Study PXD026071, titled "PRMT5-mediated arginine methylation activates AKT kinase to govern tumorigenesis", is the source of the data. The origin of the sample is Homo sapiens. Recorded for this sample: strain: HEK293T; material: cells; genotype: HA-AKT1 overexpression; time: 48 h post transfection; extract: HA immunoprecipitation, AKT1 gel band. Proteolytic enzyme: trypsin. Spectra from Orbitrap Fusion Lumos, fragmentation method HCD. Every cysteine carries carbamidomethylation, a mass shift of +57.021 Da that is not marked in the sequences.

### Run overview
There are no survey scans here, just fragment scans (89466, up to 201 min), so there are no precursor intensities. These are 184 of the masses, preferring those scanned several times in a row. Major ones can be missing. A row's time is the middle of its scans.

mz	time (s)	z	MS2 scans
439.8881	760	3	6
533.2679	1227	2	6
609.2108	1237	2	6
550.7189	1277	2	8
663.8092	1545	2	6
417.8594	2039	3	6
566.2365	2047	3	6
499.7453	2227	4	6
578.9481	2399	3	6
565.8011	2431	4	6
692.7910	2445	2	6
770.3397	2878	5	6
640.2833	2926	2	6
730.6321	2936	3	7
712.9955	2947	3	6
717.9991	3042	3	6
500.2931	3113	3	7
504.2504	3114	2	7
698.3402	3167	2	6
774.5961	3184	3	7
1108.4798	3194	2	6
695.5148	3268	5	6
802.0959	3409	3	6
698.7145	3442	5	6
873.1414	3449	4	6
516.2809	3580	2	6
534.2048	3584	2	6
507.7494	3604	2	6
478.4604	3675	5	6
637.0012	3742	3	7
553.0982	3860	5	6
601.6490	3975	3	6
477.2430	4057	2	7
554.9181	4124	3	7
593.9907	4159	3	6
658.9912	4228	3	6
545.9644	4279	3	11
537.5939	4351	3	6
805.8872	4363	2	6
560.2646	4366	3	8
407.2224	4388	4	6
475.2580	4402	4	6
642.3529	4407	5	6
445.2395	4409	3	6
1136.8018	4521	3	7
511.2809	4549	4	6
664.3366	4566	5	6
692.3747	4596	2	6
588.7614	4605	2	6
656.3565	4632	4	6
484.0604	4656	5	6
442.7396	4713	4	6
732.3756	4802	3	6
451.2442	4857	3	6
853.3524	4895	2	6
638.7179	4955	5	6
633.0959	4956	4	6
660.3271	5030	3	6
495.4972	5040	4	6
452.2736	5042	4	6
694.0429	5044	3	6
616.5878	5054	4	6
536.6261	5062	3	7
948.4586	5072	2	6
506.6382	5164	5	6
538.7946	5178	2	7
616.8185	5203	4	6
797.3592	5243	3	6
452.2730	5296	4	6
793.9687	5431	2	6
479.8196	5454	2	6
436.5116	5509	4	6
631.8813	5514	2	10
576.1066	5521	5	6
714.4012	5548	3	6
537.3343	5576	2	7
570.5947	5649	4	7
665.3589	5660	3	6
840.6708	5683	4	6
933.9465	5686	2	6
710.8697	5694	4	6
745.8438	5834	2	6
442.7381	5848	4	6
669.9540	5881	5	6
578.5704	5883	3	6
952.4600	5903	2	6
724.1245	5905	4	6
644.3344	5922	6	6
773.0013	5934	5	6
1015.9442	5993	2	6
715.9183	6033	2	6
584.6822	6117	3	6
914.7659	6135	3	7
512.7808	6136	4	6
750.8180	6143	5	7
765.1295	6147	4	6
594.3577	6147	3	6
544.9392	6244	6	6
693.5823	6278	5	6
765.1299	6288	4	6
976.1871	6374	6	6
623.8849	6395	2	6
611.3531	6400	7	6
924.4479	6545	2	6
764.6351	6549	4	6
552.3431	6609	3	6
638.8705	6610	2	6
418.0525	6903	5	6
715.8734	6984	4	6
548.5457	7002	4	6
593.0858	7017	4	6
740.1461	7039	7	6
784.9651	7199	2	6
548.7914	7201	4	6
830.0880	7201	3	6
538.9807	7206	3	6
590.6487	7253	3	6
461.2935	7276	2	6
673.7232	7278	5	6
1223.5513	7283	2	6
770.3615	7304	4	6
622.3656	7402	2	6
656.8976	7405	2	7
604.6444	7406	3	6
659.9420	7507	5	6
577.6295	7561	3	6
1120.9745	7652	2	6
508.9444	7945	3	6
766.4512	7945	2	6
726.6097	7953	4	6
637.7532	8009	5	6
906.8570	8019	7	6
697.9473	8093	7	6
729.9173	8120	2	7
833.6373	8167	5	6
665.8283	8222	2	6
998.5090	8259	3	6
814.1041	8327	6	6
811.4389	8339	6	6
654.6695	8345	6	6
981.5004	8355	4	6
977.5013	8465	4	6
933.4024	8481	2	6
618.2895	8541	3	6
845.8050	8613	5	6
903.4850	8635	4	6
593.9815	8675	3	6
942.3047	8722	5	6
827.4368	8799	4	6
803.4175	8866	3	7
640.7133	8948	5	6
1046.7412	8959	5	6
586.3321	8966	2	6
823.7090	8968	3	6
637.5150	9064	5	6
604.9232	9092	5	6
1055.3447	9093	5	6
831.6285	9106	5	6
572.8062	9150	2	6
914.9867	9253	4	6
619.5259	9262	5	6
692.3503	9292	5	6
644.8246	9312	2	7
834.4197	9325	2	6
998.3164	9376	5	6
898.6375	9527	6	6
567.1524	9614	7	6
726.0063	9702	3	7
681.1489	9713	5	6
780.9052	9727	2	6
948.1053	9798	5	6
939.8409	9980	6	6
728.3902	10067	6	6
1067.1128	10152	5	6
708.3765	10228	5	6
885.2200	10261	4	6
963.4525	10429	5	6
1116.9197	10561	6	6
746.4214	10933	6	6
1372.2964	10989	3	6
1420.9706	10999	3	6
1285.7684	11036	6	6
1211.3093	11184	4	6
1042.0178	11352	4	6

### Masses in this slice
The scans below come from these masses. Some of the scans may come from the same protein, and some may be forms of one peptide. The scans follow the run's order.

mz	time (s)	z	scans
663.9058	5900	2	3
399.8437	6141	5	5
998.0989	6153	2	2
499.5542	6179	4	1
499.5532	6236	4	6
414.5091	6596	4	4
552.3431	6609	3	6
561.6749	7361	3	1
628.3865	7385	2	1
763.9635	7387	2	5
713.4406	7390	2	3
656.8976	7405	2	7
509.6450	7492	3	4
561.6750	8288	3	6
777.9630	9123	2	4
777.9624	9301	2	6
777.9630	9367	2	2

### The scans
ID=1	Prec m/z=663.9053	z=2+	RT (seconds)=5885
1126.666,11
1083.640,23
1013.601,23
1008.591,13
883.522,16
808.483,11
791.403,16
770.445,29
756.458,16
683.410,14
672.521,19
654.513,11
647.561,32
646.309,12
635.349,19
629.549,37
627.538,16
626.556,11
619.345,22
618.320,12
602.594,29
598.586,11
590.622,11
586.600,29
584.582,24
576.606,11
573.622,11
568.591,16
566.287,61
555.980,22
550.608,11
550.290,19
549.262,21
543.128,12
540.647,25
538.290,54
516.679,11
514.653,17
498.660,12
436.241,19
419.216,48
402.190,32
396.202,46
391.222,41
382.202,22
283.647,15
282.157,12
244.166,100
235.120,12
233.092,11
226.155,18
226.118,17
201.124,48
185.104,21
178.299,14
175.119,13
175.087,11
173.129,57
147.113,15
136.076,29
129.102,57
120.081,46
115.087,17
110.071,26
Sequence: SLLSGLLK(fo)KDPK
Probability: 25%
Competing matches: SLLSGLLKK(fo)DPK, probability 15%
These differ only in where the modification sits.
Protein: RAC-alpha serine/threonine-protein kinase (AKT1, P31749), if the peptide is right
Peak assignments (top candidate): 129.102 y1-H2O, 147.113 y1, 173.129 a2, 201.124 b2, 226.155 y2-H2O, 244.166 y2, 756.458 y6, 1013.601 y9, 1083.640 b10

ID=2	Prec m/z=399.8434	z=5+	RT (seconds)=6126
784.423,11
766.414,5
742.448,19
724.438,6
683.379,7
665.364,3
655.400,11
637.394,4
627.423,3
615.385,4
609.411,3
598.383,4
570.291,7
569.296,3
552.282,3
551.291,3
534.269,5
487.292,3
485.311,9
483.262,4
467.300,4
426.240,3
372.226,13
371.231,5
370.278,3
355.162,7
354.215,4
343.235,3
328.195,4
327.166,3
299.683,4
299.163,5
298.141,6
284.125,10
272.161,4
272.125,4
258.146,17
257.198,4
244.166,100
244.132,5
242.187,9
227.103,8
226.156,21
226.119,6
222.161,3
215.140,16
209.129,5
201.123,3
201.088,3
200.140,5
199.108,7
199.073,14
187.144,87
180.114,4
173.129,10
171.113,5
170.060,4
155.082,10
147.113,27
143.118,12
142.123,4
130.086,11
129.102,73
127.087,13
Sequence: TLGPEAKSLLSGLLKKDPK
Probability: 90%
Protein: RAC-alpha serine/threonine-protein kinase (AKT1, P31749)
Peak assignments: 127.087 internal-GP-CO, 129.102 y1-H2O, 130.086 y1-NH3, 143.118 internal-LG-CO, 147.113 y1, 155.082 internal-GP, 171.113 internal-LG, 173.129 internal-SL-CO, 187.144 a2, 199.108 internal-PE-CO, 200.140 internal-AK, 201.088 internal-EA, 201.123 internal-SL, 215.140 b2, 226.156 y2-H2O, 227.103 internal-PE, 242.187 internal-LK, 244.132 internal-KD, 244.166 y2, 257.198 internal-KK, 258.146 internal-LSG, 272.161 b3, 284.125 internal-GPE, 298.141 internal-PEA, 299.683 y5-NH3++, 355.162 internal-GPEA, 371.231 internal-LLSG, 372.226 internal-KKD, 485.311 internal-LKKD, 487.292 y4, 569.296 b6, 615.385 y5, 766.414 b8-H2O, 784.423 b8

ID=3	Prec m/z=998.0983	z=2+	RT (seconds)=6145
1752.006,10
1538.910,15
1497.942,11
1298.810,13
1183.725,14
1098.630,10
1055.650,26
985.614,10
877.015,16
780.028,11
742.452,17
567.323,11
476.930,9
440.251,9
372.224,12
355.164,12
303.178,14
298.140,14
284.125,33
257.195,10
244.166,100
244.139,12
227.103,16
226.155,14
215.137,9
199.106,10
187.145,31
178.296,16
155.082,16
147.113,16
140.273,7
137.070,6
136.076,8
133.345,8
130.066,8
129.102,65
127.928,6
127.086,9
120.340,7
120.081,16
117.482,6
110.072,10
Same neutral mass as scan 2, in a different charge state and at about the same time. The peaks in common include that scan's b2, y1 and y2.
Sequence: TLGPEAKSLLSGLLKKDPK
Probability: 90%
Protein: RAC-alpha serine/threonine-protein kinase (AKT1, P31749)
Peak assignments: 129.102 y1-H2O, 147.113 y1, 187.145 a2, 215.137 b2, 226.155 y2-H2O, 244.166 y2, 284.125 internal-GPE, 298.140 internal-PEA, 355.164 internal-GPEA, 372.224 internal-KKD, 440.251 b9-H2O++, 985.614 y9, 1298.810 y12, 1497.942 y14, 1752.006 b17

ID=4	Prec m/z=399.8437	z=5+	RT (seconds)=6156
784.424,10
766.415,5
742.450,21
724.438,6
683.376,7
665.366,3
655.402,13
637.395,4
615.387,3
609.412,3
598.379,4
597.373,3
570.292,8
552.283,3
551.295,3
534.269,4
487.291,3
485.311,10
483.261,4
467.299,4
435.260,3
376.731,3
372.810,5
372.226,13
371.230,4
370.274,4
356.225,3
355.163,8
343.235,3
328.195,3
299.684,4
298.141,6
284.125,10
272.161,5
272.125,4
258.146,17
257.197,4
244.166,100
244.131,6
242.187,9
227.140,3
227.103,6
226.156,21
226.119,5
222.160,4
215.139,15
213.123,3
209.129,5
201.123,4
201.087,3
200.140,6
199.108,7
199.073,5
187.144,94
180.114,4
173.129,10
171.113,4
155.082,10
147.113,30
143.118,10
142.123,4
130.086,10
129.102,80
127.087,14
Same neutral mass as scan 3, in a different charge state and at about the same time. Shared peaks include scan 3's b2, y1 and y2.
Sequence: TLGPEAKSLLSGLLKKDPK
Probability: 90%
Protein: RAC-alpha serine/threonine-protein kinase (AKT1, P31749)
Peak assignments: 127.087 internal-GP-CO, 129.102 y1-H2O, 130.086 y1-NH3, 143.118 internal-LG-CO, 147.113 y1, 155.082 internal-GP, 171.113 internal-LG, 173.129 internal-SL-CO, 187.144 a2, 199.108 internal-PE-CO, 200.140 internal-AK, 201.087 internal-EA, 201.123 internal-SL, 215.139 b2, 226.156 y2-H2O, 227.103 internal-PE, 227.140 y2-NH3, 242.187 internal-LK, 244.131 internal-KD, 244.166 y2, 257.197 internal-KK, 258.146 internal-LSG, 272.161 b3, 284.125 internal-GPE, 298.141 internal-PEA, 299.684 y5-NH3++, 355.163 internal-GPEA, 356.225 y6-NH3++, 371.230 internal-LLSG, 372.226 internal-KKD, 485.311 internal-LKKD, 487.291 y4, 597.373 y5-H2O, 615.387 y5, 766.415 b8-H2O, 784.424 b8

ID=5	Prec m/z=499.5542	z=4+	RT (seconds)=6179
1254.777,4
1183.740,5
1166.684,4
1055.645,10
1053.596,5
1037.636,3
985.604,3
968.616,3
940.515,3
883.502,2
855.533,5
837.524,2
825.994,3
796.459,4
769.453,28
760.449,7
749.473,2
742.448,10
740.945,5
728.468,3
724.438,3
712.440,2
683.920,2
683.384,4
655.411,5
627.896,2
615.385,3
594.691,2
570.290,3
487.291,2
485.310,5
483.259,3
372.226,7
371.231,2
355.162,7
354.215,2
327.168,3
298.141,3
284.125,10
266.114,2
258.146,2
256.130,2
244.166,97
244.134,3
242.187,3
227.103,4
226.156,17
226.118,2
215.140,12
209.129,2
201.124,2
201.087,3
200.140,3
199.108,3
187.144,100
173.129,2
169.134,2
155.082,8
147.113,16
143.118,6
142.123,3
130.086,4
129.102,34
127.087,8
Same neutral mass as scan 4, at another charge and at about the same time. Recurring here: that scan's b2, y1, y2, y4 and y5.
Sequence: TLGPEAKSLLSGLLKKDPK
Probability: 90%
Protein: RAC-alpha serine/threonine-protein kinase (AKT1, P31749)
Peak assignments: 127.087 internal-GP-CO, 129.102 y1-H2O, 130.086 y1-NH3, 147.113 y1, 155.082 internal-GP, 173.129 internal-SL-CO, 187.144 a2, 199.108 internal-PE-CO, 200.140 internal-AK, 201.087 internal-EA, 201.124 internal-SL, 215.140 b2, 226.156 y2-H2O, 227.103 internal-PE, 242.187 internal-LK, 244.166 y2, 258.146 internal-LSG, 266.114 internal-GPE-H2O, 284.125 internal-GPE, 298.141 internal-PEA, 355.162 internal-GPEA, 371.231 internal-LLSG, 372.226 internal-KKD, 485.310 internal-LKKD, 487.291 y4, 615.385 y5, 728.468 y6, 749.473 y14++, 985.604 y9

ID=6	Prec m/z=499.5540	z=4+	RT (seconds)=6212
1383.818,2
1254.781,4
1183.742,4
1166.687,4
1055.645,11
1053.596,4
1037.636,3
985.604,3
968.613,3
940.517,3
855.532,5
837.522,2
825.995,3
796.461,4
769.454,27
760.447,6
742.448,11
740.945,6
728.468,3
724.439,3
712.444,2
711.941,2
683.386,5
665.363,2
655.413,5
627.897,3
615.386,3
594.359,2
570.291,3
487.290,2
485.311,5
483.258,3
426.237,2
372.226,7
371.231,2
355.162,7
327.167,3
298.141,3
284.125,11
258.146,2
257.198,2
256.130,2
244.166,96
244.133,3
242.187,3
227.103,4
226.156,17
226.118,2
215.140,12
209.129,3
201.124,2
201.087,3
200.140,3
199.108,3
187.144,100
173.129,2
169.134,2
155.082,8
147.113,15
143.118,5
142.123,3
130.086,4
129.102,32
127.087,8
The same precursor as scan 5. Recurring here: that scan's b2, y1, y2, y4, y5, y6 and y9.
Sequence: TLGPEAKSLLSGLLKKDPK
Probability: 90%
Protein: RAC-alpha serine/threonine-protein kinase (AKT1, P31749)
Peak assignments: 127.087 internal-GP-CO, 129.102 y1-H2O, 130.086 y1-NH3, 147.113 y1, 155.082 internal-GP, 173.129 internal-SL-CO, 187.144 a2, 199.108 internal-PE-CO, 200.140 internal-AK, 201.087 internal-EA, 201.124 internal-SL, 215.140 b2, 226.156 y2-H2O, 227.103 internal-PE, 242.187 internal-LK, 244.166 y2, 257.198 internal-KK, 258.146 internal-LSG, 284.125 internal-GPE, 298.141 internal-PEA, 355.162 internal-GPEA, 371.231 internal-LLSG, 372.226 internal-KKD, 426.237 internal-PEAK, 485.311 internal-LKKD, 487.290 y4, 594.359 y17+++, 615.386 y5, 728.468 y6, 985.604 y9

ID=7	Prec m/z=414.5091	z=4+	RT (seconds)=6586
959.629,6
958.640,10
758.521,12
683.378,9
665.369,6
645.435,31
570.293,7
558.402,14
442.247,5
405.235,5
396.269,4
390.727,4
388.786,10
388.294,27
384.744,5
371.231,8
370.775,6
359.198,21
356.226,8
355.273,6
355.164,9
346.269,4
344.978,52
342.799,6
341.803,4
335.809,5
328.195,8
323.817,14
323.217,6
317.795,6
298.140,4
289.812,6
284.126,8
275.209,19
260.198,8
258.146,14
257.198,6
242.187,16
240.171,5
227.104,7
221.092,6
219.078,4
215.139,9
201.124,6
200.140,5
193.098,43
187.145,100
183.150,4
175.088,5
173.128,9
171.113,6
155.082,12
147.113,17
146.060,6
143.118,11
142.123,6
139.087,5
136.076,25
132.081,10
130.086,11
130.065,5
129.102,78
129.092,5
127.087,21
Compared with scan 2, the neutral mass is about 340.17 Da lighter. Shared peaks include scan 2's b2 and y1. Shifted by that mass: that scan's y5 to 275.209 (y2 here).
Sequence: TLGPEAKSLLSGLLKK
Probability: 99%
Protein: RAC-alpha serine/threonine-protein kinase (AKT1, P31749)
Peak assignments: 129.102 y1-H2O, 130.086 y1-NH3, 147.113 y1, 187.145 a2, 215.139 b2, 257.198 y2-H2O, 258.146 internal-LSG, 275.209 y2, 284.126 internal-GPE, 298.140 internal-PEA, 323.217 y6++, 355.164 internal-GPEA, 355.273 internal-LLK, 371.231 internal-LLSG, 388.294 y3, 558.402 y5, 645.435 y6, 758.521 y7, 958.640 y9

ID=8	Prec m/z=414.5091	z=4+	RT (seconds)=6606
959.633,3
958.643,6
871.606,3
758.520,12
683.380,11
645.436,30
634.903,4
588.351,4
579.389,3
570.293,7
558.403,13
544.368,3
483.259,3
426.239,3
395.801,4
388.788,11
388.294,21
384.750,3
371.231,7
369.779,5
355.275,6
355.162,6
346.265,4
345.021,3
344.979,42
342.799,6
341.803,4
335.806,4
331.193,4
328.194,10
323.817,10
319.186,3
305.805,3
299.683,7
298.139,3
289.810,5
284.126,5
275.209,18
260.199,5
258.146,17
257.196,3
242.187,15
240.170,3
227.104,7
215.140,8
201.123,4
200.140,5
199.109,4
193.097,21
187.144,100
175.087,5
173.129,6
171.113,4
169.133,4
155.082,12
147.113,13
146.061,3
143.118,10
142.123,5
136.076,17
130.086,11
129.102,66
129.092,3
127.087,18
Same precursor as scan 7 and at about the same time. Shared peaks include scan 7's b2, y1, y2, y3, y5, y6, y7 and y9.
Sequence: TLGPEAKSLLSGLLKK
Probability: 99%
Protein: RAC-alpha serine/threonine-protein kinase (AKT1, P31749)
Peak assignments: 129.102 y1-H2O, 130.086 y1-NH3, 147.113 y1, 187.144 a2, 215.140 b2, 258.146 internal-LSG, 275.209 y2, 284.126 internal-GPE, 355.162 internal-GPEA, 355.275 internal-LLK, 371.231 internal-LLSG, 388.294 y3, 426.239 internal-PEAK, 558.403 y5, 579.389 y11++, 634.903 y12-H2O++, 645.436 y6, 758.520 y7, 871.606 y8, 958.643 y9

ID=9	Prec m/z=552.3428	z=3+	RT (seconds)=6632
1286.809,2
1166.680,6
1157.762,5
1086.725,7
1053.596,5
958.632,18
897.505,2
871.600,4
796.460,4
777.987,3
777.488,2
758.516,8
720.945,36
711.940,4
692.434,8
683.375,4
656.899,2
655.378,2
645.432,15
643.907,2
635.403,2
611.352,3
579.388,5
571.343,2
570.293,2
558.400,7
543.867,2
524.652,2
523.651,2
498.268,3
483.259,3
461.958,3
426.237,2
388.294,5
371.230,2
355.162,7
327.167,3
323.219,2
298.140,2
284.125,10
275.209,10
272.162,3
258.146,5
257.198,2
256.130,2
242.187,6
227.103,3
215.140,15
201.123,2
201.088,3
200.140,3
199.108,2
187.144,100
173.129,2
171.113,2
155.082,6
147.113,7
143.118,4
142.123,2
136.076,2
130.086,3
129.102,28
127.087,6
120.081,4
The same neutral mass as scan 7, in a different charge state. Recurring here: scan 7's y1, y2, y3, y5, y6, y6++, y7 and y9.
Sequence: TLGPEAKSLLSGLLKK
Probability: 99%
Protein: RAC-alpha serine/threonine-protein kinase (AKT1, P31749)
Peak assignments: 127.087 internal-GP-CO, 129.102 y1-H2O, 130.086 y1-NH3, 143.118 internal-LG-CO, 147.113 y1, 155.082 internal-GP, 171.113 internal-LG, 173.129 internal-SL-CO, 187.144 a2, 199.108 internal-PE-CO, 200.140 internal-AK, 201.088 internal-EA, 201.123 internal-SL, 215.140 b2, 227.103 internal-PE, 242.187 internal-LK, 257.198 y2-H2O, 258.146 internal-LSG, 272.162 b3, 275.209 y2, 284.125 internal-GPE, 298.140 internal-PEA, 323.219 y6++, 355.162 internal-GPEA, 371.230 internal-LLSG, 388.294 y3, 426.237 internal-PEAK, 461.958 y13+++, 543.867 y10++, 558.400 y5, 579.388 y11++, 643.907 y12++, 645.432 y6, 692.434 y13++, 711.940 y14-H2O++, 720.945 y14++, 758.516 y7, 777.488 y15++, 777.987 y15++ isotope, 871.600 y8, 897.505 b9, 958.632 y9, 1086.725 y10, 1157.762 y11, 1286.809 y12

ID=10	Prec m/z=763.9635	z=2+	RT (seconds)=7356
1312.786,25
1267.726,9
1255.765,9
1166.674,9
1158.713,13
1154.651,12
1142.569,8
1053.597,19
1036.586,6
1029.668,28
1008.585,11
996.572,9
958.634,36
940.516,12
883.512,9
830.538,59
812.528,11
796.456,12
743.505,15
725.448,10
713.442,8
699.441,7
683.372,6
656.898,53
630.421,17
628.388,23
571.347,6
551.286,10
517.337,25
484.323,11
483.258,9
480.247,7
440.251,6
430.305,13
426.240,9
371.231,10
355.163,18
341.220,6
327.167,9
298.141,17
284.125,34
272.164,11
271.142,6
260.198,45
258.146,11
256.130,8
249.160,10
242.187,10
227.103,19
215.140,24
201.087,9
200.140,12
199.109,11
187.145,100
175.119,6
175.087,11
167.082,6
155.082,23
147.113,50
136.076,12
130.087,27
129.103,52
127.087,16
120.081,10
Against scan 9, this peptide measures about 128.09 Da lighter. Recurring here: scan 9's b2, b3 and y1. Moved by the same mass: that scan's y3 to 260.198 (y2 here), y5 to 430.305 (y4 here), y6 to 517.337 (y5 here), y7 to 630.421 (y6 here), y8 to 743.505 (y7 here).
Sequence: TLGPEAKSLLSGLLK
Probability: 99%
Protein: RAC-alpha serine/threonine-protein kinase (AKT1, P31749)
Peak assignments: 127.087 internal-GP-CO, 129.103 y1-H2O, 130.087 y1-NH3, 147.113 y1, 155.082 internal-GP, 187.145 a2, 199.109 internal-PE-CO, 200.140 internal-AK, 201.087 internal-EA, 215.140 b2, 227.103 internal-PE, 242.187 y2-H2O, 258.146 internal-LSG, 260.198 y2, 272.164 b3, 284.125 internal-GPE, 298.141 internal-PEA, 355.163 internal-GPEA, 371.231 internal-LLSG, 430.305 y4, 440.251 b9-H2O++, 480.247 b5-H2O, 517.337 y5, 551.286 b6-H2O, 571.347 y11-NH3++, 628.388 y12++, 630.421 y6, 656.898 y13++, 713.442 y14++, 743.505 y7, 812.528 y8-H2O, 830.538 y8, 958.634 y9, 1029.668 y10, 1154.651 b12, 1158.713 y11, 1255.765 y12, 1267.726 b13, 1312.786 y13

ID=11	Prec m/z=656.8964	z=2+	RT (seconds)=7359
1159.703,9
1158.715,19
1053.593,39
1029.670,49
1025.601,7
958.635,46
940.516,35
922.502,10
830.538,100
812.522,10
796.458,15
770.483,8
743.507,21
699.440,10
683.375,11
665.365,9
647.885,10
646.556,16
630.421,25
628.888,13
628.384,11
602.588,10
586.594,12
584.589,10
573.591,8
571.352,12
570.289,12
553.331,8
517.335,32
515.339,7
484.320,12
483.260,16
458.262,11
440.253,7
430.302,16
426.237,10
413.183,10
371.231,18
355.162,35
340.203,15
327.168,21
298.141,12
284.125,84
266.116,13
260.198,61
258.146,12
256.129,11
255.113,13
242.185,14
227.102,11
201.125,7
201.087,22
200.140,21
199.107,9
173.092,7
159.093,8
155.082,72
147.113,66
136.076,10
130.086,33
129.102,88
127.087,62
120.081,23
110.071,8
Against scan 10, this peptide measures about 214.13 Da lighter. Recurring here: scan 10's y5, y6, y7, y8, y9, y10, y11 and y12++. Shifted by that mass: that scan's b12 to 940.516 (b10 here), b13 to 1053.593 (b11 here).
Sequence: GPEAKSLLSGLLK
Probability: 99%
Protein: RAC-alpha serine/threonine-protein kinase (AKT1, P31749)
Peak assignments: 127.087 a2, 129.102 y1-H2O, 130.086 y1-NH3, 147.113 y1, 155.082 b2, 173.092 internal-EA-CO, 199.107 internal-PE-CO, 200.140 internal-AK, 201.087 internal-EA, 201.125 internal-SL, 227.102 internal-PE, 242.185 y2-H2O, 256.129 a3, 258.146 internal-LSG, 260.198 y2, 266.116 b3-H2O, 284.125 b3, 298.141 internal-PEA, 327.168 a4, 355.162 b4, 371.231 internal-LLSG, 426.237 internal-PEAK, 430.302 y4, 483.260 b5, 515.339 y10++, 517.335 y5, 570.289 b6, 571.352 y11-NH3++, 628.384 y12++, 628.888 y12++ isotope, 630.421 y6, 647.885 precursor-H2O++, 665.365 b7-H2O, 683.375 b7, 743.507 y7, 796.458 b8, 812.522 y8-H2O, 830.538 y8, 922.502 b10-H2O, 940.516 b10, 958.635 y9, 1025.601 a11, 1029.670 y10, 1053.593 b11, 1158.715 y11

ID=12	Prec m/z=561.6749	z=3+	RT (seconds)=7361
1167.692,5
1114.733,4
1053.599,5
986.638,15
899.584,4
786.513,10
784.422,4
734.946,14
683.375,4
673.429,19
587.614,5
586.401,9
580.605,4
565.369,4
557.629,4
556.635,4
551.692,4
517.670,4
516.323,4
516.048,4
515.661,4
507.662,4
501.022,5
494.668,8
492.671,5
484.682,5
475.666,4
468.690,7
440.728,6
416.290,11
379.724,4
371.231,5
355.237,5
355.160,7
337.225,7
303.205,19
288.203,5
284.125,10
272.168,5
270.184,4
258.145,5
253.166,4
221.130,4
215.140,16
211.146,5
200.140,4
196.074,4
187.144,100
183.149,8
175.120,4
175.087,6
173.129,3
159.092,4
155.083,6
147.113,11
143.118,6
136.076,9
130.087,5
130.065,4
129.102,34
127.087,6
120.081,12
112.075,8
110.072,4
Against scan 7, the neutral mass is about 28.00 Da heavier. Recurring here: scan 7's b2 and y1. Moved by the same mass: scan 7's y2 to 303.205, y3 to 416.290, y5 to 586.401, y6 to 673.429, y7 to 786.513.
Sequence: TLGPEAKSLLSGLLK(fo)K
Probability: 90%
Protein: RAC-alpha serine/threonine-protein kinase (AKT1, P31749)
Peak assignments: 127.087 internal-GP-CO, 129.102 y1-H2O, 130.087 y1-NH3, 147.113 y1, 155.083 internal-GP, 187.144 a2, 200.140 internal-AK, 215.140 b2, 258.145 internal-LSG, 270.184 internal-LK(fo), 272.168 b3, 284.125 internal-GPE, 303.205 y2, 371.231 internal-LLSG, 416.290 y3, 586.401 y5, 673.429 y6, 734.946 y14++, 784.422 b8, 786.513 y7, 899.584 y8, 986.638 y9, 1114.733 y10

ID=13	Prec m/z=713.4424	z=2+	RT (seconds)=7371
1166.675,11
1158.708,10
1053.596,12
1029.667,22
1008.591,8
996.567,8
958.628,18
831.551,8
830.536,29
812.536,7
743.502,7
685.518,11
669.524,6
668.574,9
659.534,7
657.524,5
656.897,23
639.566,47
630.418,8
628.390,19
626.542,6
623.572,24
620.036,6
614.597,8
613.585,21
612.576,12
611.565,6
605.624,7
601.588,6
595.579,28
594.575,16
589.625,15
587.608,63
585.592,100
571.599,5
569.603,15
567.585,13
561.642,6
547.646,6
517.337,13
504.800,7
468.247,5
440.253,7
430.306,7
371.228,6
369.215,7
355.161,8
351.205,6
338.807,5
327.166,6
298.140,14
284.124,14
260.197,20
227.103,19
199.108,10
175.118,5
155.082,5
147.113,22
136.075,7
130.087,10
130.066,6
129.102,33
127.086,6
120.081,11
Compared with scan 10, the neutral mass is about 101.04 Da lighter. Shared peaks include that scan's y6, y7, y8, y9, y10, y11, y12++ and y13++. Shifted by that mass: scan 10's b12 to 1053.596 (b11 here), b13 to 1166.675 (b12 here).
Sequence: LGPEAKSLLSGLLK
Probability: 99%
Protein: RAC-alpha serine/threonine-protein kinase (AKT1, P31749)
Peak assignments: 129.102 y1-H2O, 130.087 y1-NH3, 147.113 y1, 260.197 y2, 284.124 internal-GPE, 298.140 internal-PEA, 355.161 internal-GPEA, 371.228 internal-LLSG, 430.306 y4, 440.253 a5, 468.247 b5, 517.337 y5, 628.390 y12++, 630.418 y6, 656.897 y13++, 743.502 y7, 812.536 y8-H2O, 830.536 y8, 958.628 y9, 996.567 b10, 1029.667 y10, 1053.596 b11, 1158.708 y11, 1166.675 b12

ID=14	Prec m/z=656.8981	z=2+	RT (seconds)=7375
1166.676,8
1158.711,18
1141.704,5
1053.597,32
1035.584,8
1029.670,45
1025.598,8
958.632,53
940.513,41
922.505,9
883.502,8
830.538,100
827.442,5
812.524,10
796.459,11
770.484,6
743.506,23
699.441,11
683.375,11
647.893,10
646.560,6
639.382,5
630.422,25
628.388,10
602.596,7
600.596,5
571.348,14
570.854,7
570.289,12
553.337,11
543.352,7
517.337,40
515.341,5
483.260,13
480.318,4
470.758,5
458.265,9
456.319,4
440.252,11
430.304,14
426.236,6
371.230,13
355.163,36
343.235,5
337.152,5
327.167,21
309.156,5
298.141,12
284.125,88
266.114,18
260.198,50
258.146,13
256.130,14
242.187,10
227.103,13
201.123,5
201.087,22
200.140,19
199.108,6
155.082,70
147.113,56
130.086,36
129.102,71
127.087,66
The same precursor as scan 11 and at about the same time. Recurring here: that scan's y6, y7, y8, y9, y10, y10++, y11 and y12++.
Sequence: GPEAKSLLSGLLK
Probability: 99%
Protein: RAC-alpha serine/threonine-protein kinase (AKT1, P31749)
Peak assignments: 127.087 a2, 129.102 y1-H2O, 130.086 y1-NH3, 147.113 y1, 155.082 b2, 199.108 internal-PE-CO, 200.140 internal-AK, 201.087 internal-EA, 201.123 internal-SL, 227.103 internal-PE, 242.187 y2-H2O, 256.130 a3, 258.146 internal-LSG, 260.198 y2, 266.114 b3-H2O, 284.125 b3, 298.141 internal-PEA, 327.167 a4, 337.152 b4-H2O, 355.163 b4, 371.230 internal-LLSG, 426.236 internal-PEAK, 430.304 y4, 470.758 b10++, 483.260 b5, 515.341 y10++, 517.337 y5, 570.289 b6, 570.854 y11-H2O++, 571.348 y11-NH3++, 628.388 y12++, 630.422 y6, 647.893 precursor-H2O++, 683.375 b7, 743.506 y7, 796.459 b8, 812.524 y8-H2O, 830.538 y8, 922.505 b10-H2O, 940.513 b10, 958.632 y9, 1025.598 a11, 1029.670 y10, 1035.584 b11-H2O, 1053.597 b11, 1158.711 y11, 1166.676 b12

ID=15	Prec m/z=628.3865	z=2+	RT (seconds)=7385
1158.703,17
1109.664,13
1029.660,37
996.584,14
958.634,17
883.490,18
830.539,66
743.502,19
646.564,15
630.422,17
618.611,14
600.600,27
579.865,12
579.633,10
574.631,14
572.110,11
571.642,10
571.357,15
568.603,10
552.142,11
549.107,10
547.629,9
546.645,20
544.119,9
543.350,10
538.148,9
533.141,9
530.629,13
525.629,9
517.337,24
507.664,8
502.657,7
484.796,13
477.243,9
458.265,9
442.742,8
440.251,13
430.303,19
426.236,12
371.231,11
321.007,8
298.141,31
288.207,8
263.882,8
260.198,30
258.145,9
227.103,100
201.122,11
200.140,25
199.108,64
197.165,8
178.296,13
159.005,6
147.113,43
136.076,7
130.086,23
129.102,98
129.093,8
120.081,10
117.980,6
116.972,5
Relative to scan 11, this peptide measures about 57.02 Da lighter. Recurring here: scan 11's y4, y5, y6, y7, y8, y9, y10 and y11. Shifted by that mass: that scan's b3 to 227.103 (b2 here), b4 to 298.141 (b3 here), b5 to 426.236 (b4 here), b10 to 883.490 (b9 here), b11 to 996.584 (b10 here).
Sequence: PEAKSLLSGLLK
Probability: 99%
Protein: RAC-alpha serine/threonine-protein kinase (AKT1, P31749)
Peak assignments: 129.102 y1-H2O, 130.086 y1-NH3, 147.113 y1, 199.108 a2, 200.140 internal-AK, 201.122 internal-SL, 227.103 b2, 258.145 internal-LSG, 260.198 y2, 298.141 b3, 371.231 internal-LLSG, 426.236 b4, 430.303 y4, 517.337 y5, 579.865 y11++, 630.422 y6, 743.502 y7, 830.539 y8, 883.490 b9, 958.634 y9, 996.584 b10, 1029.660 y10, 1109.664 b11, 1158.703 y11

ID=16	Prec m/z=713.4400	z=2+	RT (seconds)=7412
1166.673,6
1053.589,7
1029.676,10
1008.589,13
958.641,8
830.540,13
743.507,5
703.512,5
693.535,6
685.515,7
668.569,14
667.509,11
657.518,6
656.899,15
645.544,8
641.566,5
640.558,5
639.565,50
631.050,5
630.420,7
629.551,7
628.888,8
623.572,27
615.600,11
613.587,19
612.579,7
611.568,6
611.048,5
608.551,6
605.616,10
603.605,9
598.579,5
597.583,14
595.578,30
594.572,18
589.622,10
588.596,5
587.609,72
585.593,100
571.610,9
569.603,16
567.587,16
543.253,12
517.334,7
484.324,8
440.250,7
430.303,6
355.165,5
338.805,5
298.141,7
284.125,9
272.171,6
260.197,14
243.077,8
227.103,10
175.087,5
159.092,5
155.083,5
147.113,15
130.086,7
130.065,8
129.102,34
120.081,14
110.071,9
Same precursor as scan 13. Shared peaks include scan 13's y4, y5, y6, y7, y8, y9, y10 and y13++.
Sequence: LGPEAKSLLSGLLK
Probability: 90%
Protein: RAC-alpha serine/threonine-protein kinase (AKT1, P31749)
Peak assignments: 129.102 y1-H2O, 130.086 y1-NH3, 147.113 y1, 260.197 y2, 430.303 y4, 517.334 y5, 630.420 y6, 656.899 y13++, 743.507 y7, 830.540 y8, 958.641 y9, 1029.676 y10, 1053.589 b11, 1166.673 b12

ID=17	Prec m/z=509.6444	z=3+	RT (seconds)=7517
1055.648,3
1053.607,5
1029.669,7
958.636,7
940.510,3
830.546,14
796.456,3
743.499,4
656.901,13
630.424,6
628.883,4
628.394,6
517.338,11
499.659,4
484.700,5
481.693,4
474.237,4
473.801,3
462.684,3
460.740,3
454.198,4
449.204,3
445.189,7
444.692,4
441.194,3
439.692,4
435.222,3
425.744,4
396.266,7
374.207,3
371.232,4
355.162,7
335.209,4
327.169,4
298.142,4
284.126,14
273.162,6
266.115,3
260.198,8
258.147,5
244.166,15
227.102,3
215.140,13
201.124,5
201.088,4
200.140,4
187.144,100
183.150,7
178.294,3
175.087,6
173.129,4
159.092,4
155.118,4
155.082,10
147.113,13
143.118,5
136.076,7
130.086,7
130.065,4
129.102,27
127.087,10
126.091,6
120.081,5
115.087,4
Same neutral mass as scan 10, at another charge, but 3 min later. The peaks in common include scan 10's y5, y6, y7, y8, y9, y10, y12++ and y13++.
Sequence: TLGPEAKSLLSGLLK
Probability: 99%
Protein: RAC-alpha serine/threonine-protein kinase (AKT1, P31749)
Peak assignments: 127.087 internal-GP-CO, 129.102 y1-H2O, 130.086 y1-NH3, 147.113 y1, 155.082 internal-GP, 173.129 internal-SL-CO, 187.144 y3++, 200.140 internal-AK, 201.088 internal-EA, 201.124 internal-SL, 215.140 b2, 227.102 internal-PE, 244.166 a3, 258.147 internal-LSG, 260.198 y2, 266.115 internal-GPE-H2O, 284.126 internal-GPE, 298.142 internal-PEA, 355.162 internal-GPEA, 371.232 internal-LLSG, 517.338 y5, 628.394 y12++, 630.424 y6, 656.901 y13++, 743.499 y7, 830.546 y8, 958.636 y9, 1029.669 y10

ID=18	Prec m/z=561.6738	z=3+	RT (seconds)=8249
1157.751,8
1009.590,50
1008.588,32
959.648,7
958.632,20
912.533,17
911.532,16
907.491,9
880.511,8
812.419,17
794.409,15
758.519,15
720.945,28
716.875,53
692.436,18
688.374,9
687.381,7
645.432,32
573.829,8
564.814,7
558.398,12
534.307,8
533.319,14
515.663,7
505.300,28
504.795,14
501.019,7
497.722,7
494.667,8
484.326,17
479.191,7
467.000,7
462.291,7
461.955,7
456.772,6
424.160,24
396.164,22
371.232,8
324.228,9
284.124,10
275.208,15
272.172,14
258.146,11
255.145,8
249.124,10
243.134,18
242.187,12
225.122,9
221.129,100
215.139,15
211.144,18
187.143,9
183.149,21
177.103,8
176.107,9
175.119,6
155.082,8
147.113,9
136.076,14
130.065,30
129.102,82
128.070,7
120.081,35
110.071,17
Relative to scan 7, the neutral mass is about 27.99 Da heavier. The peaks in common include that scan's y1, y2, y5, y6, y7 and y9. Shifted by that mass: that scan's b2 to 243.134.
Sequence: (fo)-TLGPEAKSLLSGLLKK
Probability: 65%
Competing matches: T(fo)LGPEAKSLLSGLLKK, probability 15%
These differ only in where the modification sits.
Protein: RAC-alpha serine/threonine-protein kinase (AKT1, P31749)
Peak assignments (top candidate): 129.102 y1-H2O, 147.113 y1, 215.139 a2, 225.122 b2-H2O, 243.134 b2, 258.146 internal-LSG, 275.208 y2, 284.124 internal-GPE, 371.232 internal-LLSG, 461.955 y13+++, 462.291 y13+++ isotope, 558.398 y5, 645.432 y6, 692.436 y13++, 720.945 y14++, 758.519 y7, 794.409 b8-H2O, 812.419 b8, 907.491 b9-H2O, 958.632 y9, 1157.751 y11

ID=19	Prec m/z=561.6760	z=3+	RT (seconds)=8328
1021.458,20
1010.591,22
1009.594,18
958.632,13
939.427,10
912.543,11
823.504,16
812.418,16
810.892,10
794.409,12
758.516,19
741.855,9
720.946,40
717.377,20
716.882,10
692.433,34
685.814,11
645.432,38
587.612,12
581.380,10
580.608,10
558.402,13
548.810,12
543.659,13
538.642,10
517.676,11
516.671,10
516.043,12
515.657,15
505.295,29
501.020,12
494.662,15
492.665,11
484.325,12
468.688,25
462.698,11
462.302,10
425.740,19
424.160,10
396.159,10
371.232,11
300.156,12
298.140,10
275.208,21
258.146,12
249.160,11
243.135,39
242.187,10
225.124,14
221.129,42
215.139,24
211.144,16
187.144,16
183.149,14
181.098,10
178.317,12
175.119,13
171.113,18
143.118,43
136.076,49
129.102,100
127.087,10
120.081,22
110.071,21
Compared with scan 7, the neutral mass is about 28.00 Da heavier. Recurring here: scan 7's y2, y5, y6, y7 and y9. Shifted by that mass: scan 7's b2 to 243.135.
Sequence: (fo)-TLGPEAKSLLSGLLKK
Probability: 75%
Competing matches: T(fo)LGPEAKSLLSGLLKK, probability 15%
These differ only in where the modification sits.
Protein: RAC-alpha serine/threonine-protein kinase (AKT1, P31749)
Peak assignments (top candidate): 129.102 y1-H2O, 215.139 a2, 225.124 b2-H2O, 243.135 b2, 258.146 internal-LSG, 275.208 y2, 298.140 internal-PEA, 300.156 b3, 371.232 internal-LLSG, 558.402 y5, 645.432 y6, 692.433 y13++, 720.946 y14++, 758.516 y7, 794.409 b8-H2O, 812.418 b8, 958.632 y9

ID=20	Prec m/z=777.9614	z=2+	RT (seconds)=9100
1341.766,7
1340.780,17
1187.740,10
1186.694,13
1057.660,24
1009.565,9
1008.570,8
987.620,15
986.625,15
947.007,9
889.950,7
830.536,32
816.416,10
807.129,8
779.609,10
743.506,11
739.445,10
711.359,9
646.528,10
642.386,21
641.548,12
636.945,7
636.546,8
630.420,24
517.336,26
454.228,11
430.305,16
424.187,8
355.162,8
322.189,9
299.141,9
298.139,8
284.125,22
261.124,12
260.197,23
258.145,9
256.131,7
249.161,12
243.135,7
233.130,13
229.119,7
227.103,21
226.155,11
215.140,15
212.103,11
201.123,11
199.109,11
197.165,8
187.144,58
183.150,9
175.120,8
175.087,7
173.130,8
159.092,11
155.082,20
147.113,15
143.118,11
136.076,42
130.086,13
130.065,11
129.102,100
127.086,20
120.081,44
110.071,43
Relative to scan 10, this peptide measures about 28.00 Da heavier. Shared peaks include that scan's b2, y1, y2, y4, y5, y6, y7 and y8. Moved by the same mass, divided by the ion's charge: that scan's y9 to 986.625, y10 to 1057.660, y12++ to 642.386, y13 to 1340.780.
Sequence: TLGPEAK(fo)SLLSGLLK
Probability: 90%
Protein: RAC-alpha serine/threonine-protein kinase (AKT1, P31749)
Peak assignments: 129.102 y1-H2O, 130.086 y1-NH3, 147.113 y1, 187.144 a2, 215.140 b2, 258.145 internal-LSG, 260.197 y2, 284.125 internal-GPE, 298.139 internal-PEA, 355.162 internal-GPEA, 430.305 y4, 454.228 internal-PEAK(fo), 517.336 y5, 630.420 y6, 642.386 y12++, 743.506 y7, 830.536 y8, 986.625 y9, 987.620 y9 isotope, 1057.660 y10, 1340.780 y13

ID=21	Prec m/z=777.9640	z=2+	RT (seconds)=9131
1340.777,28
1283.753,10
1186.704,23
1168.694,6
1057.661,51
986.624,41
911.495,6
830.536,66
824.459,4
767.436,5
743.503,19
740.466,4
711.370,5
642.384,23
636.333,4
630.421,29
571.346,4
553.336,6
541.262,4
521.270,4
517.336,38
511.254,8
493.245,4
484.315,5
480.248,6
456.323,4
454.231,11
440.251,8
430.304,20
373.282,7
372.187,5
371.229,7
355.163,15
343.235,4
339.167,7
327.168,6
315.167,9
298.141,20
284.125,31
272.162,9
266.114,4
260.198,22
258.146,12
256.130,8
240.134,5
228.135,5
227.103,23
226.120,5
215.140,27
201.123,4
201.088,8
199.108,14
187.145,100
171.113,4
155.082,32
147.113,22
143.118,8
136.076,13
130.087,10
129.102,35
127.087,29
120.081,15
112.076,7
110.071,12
The same precursor as scan 20. The peaks in common include scan 20's y5, y6, y7, y8, y9, y10, y12++ and y13.
Sequence: TLGPEAK(fo)SLLSGLLK
Probability: 90%
Protein: RAC-alpha serine/threonine-protein kinase (AKT1, P31749)
Peak assignments: 127.087 internal-GP-CO, 129.102 y1-H2O, 130.087 y1-NH3, 143.118 internal-LG-CO, 147.113 y1, 155.082 internal-GP, 171.113 internal-LG, 187.145 a2, 199.108 internal-PE-CO, 201.088 internal-EA, 201.123 internal-SL, 215.140 b2, 227.103 internal-PE, 228.135 internal-AK(fo), 240.134 internal-LSG-H2O, 258.146 internal-LSG, 260.198 y2, 266.114 internal-GPE-H2O, 272.162 b3, 284.125 internal-GPE, 298.141 internal-PEA, 315.167 internal-AK(fo)S, 355.163 internal-GPEA, 371.229 internal-LLSG, 373.282 y3, 430.304 y4, 454.231 internal-PEAK(fo), 480.248 b5-H2O, 517.336 y5, 541.262 internal-PEAK(fo)S, 630.421 y6, 642.384 y12++, 743.503 y7, 830.536 y8, 986.624 y9, 1057.661 y10, 1168.694 y11-H2O, 1186.704 y11, 1283.753 y12, 1340.777 y13

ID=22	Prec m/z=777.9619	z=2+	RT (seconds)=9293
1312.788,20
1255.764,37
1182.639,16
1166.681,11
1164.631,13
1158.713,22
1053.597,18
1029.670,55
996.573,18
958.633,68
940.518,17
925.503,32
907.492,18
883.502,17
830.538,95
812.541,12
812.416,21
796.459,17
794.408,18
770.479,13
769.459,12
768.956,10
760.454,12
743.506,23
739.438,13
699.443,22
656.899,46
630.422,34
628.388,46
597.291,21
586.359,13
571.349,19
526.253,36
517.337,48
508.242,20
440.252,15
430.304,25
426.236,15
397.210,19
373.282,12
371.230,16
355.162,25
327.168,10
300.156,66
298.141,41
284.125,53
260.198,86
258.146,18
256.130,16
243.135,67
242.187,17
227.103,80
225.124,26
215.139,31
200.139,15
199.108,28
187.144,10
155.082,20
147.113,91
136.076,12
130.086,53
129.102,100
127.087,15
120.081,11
Same precursor as scan 20, but 3 min later. A modification may sit on another residue here, which would move the fragments between the two sites. Recurring here: that scan's y1, y2, y4, y5, y6, y7 and y8.
Sequence: (fo)-TLGPEAKSLLSGLLK
Probability: 90%
Protein: RAC-alpha serine/threonine-protein kinase (AKT1, P31749)
Peak assignments: 127.087 internal-GP-CO, 129.102 y1-H2O, 130.086 y1-NH3, 147.113 y1, 155.082 internal-GP, 199.108 internal-PE-CO, 200.139 internal-AK, 215.139 a2, 225.124 b2-H2O, 227.103 internal-PE, 242.187 y2-H2O, 243.135 b2, 258.146 internal-LSG, 260.198 y2, 284.125 internal-GPE, 298.141 internal-PEA, 300.156 b3, 355.162 internal-GPEA, 371.230 internal-LLSG, 373.282 y3, 397.210 b4, 426.236 internal-PEAK, 430.304 y4, 508.242 b5-H2O, 517.337 y5, 526.253 b5, 571.349 y11-NH3++, 597.291 b6, 628.388 y12++, 630.422 y6, 656.899 y13++, 743.506 y7, 768.956 precursor-H2O++, 769.459 precursor-H2O++ isotope, 794.408 b8-H2O, 812.416 b8, 830.538 y8, 907.492 b9-H2O, 925.503 b9, 958.633 y9, 1029.670 y10, 1158.713 y11, 1164.631 b12-H2O, 1182.639 b12, 1255.764 y12, 1312.788 y13

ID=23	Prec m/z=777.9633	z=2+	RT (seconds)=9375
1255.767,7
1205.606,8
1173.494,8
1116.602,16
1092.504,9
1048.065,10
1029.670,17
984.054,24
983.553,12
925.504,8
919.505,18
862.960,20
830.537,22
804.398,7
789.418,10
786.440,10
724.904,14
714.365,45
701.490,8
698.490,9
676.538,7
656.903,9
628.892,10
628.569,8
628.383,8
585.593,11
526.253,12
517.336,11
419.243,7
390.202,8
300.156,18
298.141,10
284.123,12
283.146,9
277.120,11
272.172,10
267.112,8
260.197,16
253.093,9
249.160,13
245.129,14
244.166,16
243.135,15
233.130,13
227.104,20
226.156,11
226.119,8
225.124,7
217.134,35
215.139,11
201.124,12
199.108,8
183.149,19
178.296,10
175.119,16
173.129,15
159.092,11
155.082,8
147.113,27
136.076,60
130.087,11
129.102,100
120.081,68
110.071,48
Same precursor as scan 21, but 4 min later. A modification may sit on another residue here, which would move the fragments between the two sites. Recurring here: that scan's y1, y2, y5 and y8.
Sequence: (fo)-TLGPEAKSLLSGLLK
Probability: 85%
Protein: RAC-alpha serine/threonine-protein kinase (AKT1, P31749)
Peak assignments: 129.102 y1-H2O, 130.087 y1-NH3, 147.113 y1, 215.139 a2, 225.124 b2-H2O, 243.135 b2, 260.197 y2, 300.156 b3, 517.336 y5, 526.253 b5, 628.383 y12++, 656.903 y13++, 830.537 y8, 925.504 b9, 1029.670 y10, 1255.767 y12

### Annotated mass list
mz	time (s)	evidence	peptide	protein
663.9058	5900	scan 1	SLLSGLLK(fo)KDPK (only a guess)	AKT1, if the peptide is right
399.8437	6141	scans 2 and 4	TLGPEAKSLLSGLLKKDPK	AKT1
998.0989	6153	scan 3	TLGPEAKSLLSGLLKKDPK	AKT1
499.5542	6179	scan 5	TLGPEAKSLLSGLLKKDPK	AKT1
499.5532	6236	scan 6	TLGPEAKSLLSGLLKKDPK	AKT1
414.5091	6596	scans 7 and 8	TLGPEAKSLLSGLLKK	AKT1
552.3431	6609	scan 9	TLGPEAKSLLSGLLKK	AKT1
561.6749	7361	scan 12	TLGPEAKSLLSGLLK(fo)K	AKT1
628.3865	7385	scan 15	PEAKSLLSGLLK	AKT1
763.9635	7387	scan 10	TLGPEAKSLLSGLLK	AKT1
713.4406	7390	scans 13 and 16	LGPEAKSLLSGLLK	AKT1
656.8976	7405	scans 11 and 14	GPEAKSLLSGLLK	AKT1
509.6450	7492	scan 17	TLGPEAKSLLSGLLK	AKT1
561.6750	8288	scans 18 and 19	(fo)-TLGPEAKSLLSGLLKK (site uncertain)	AKT1
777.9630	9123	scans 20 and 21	TLGPEAK(fo)SLLSGLLK	AKT1
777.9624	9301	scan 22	(fo)-TLGPEAKSLLSGLLK	AKT1
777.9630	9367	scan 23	(fo)-TLGPEAKSLLSGLLK	AKT1

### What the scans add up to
- Scans 2, 3, 4, 5, 6, 7, 8, 9, 10, 11, 12, 13, 14, 15, 16, 17, 18, 19, 20, 21, 22 and 23: 6 peptides of RAC-alpha serine/threonine-protein kinase (AKT1, P31749). These scans cover residues 371-389 of its 480 residues. Scan 1 may belong here too.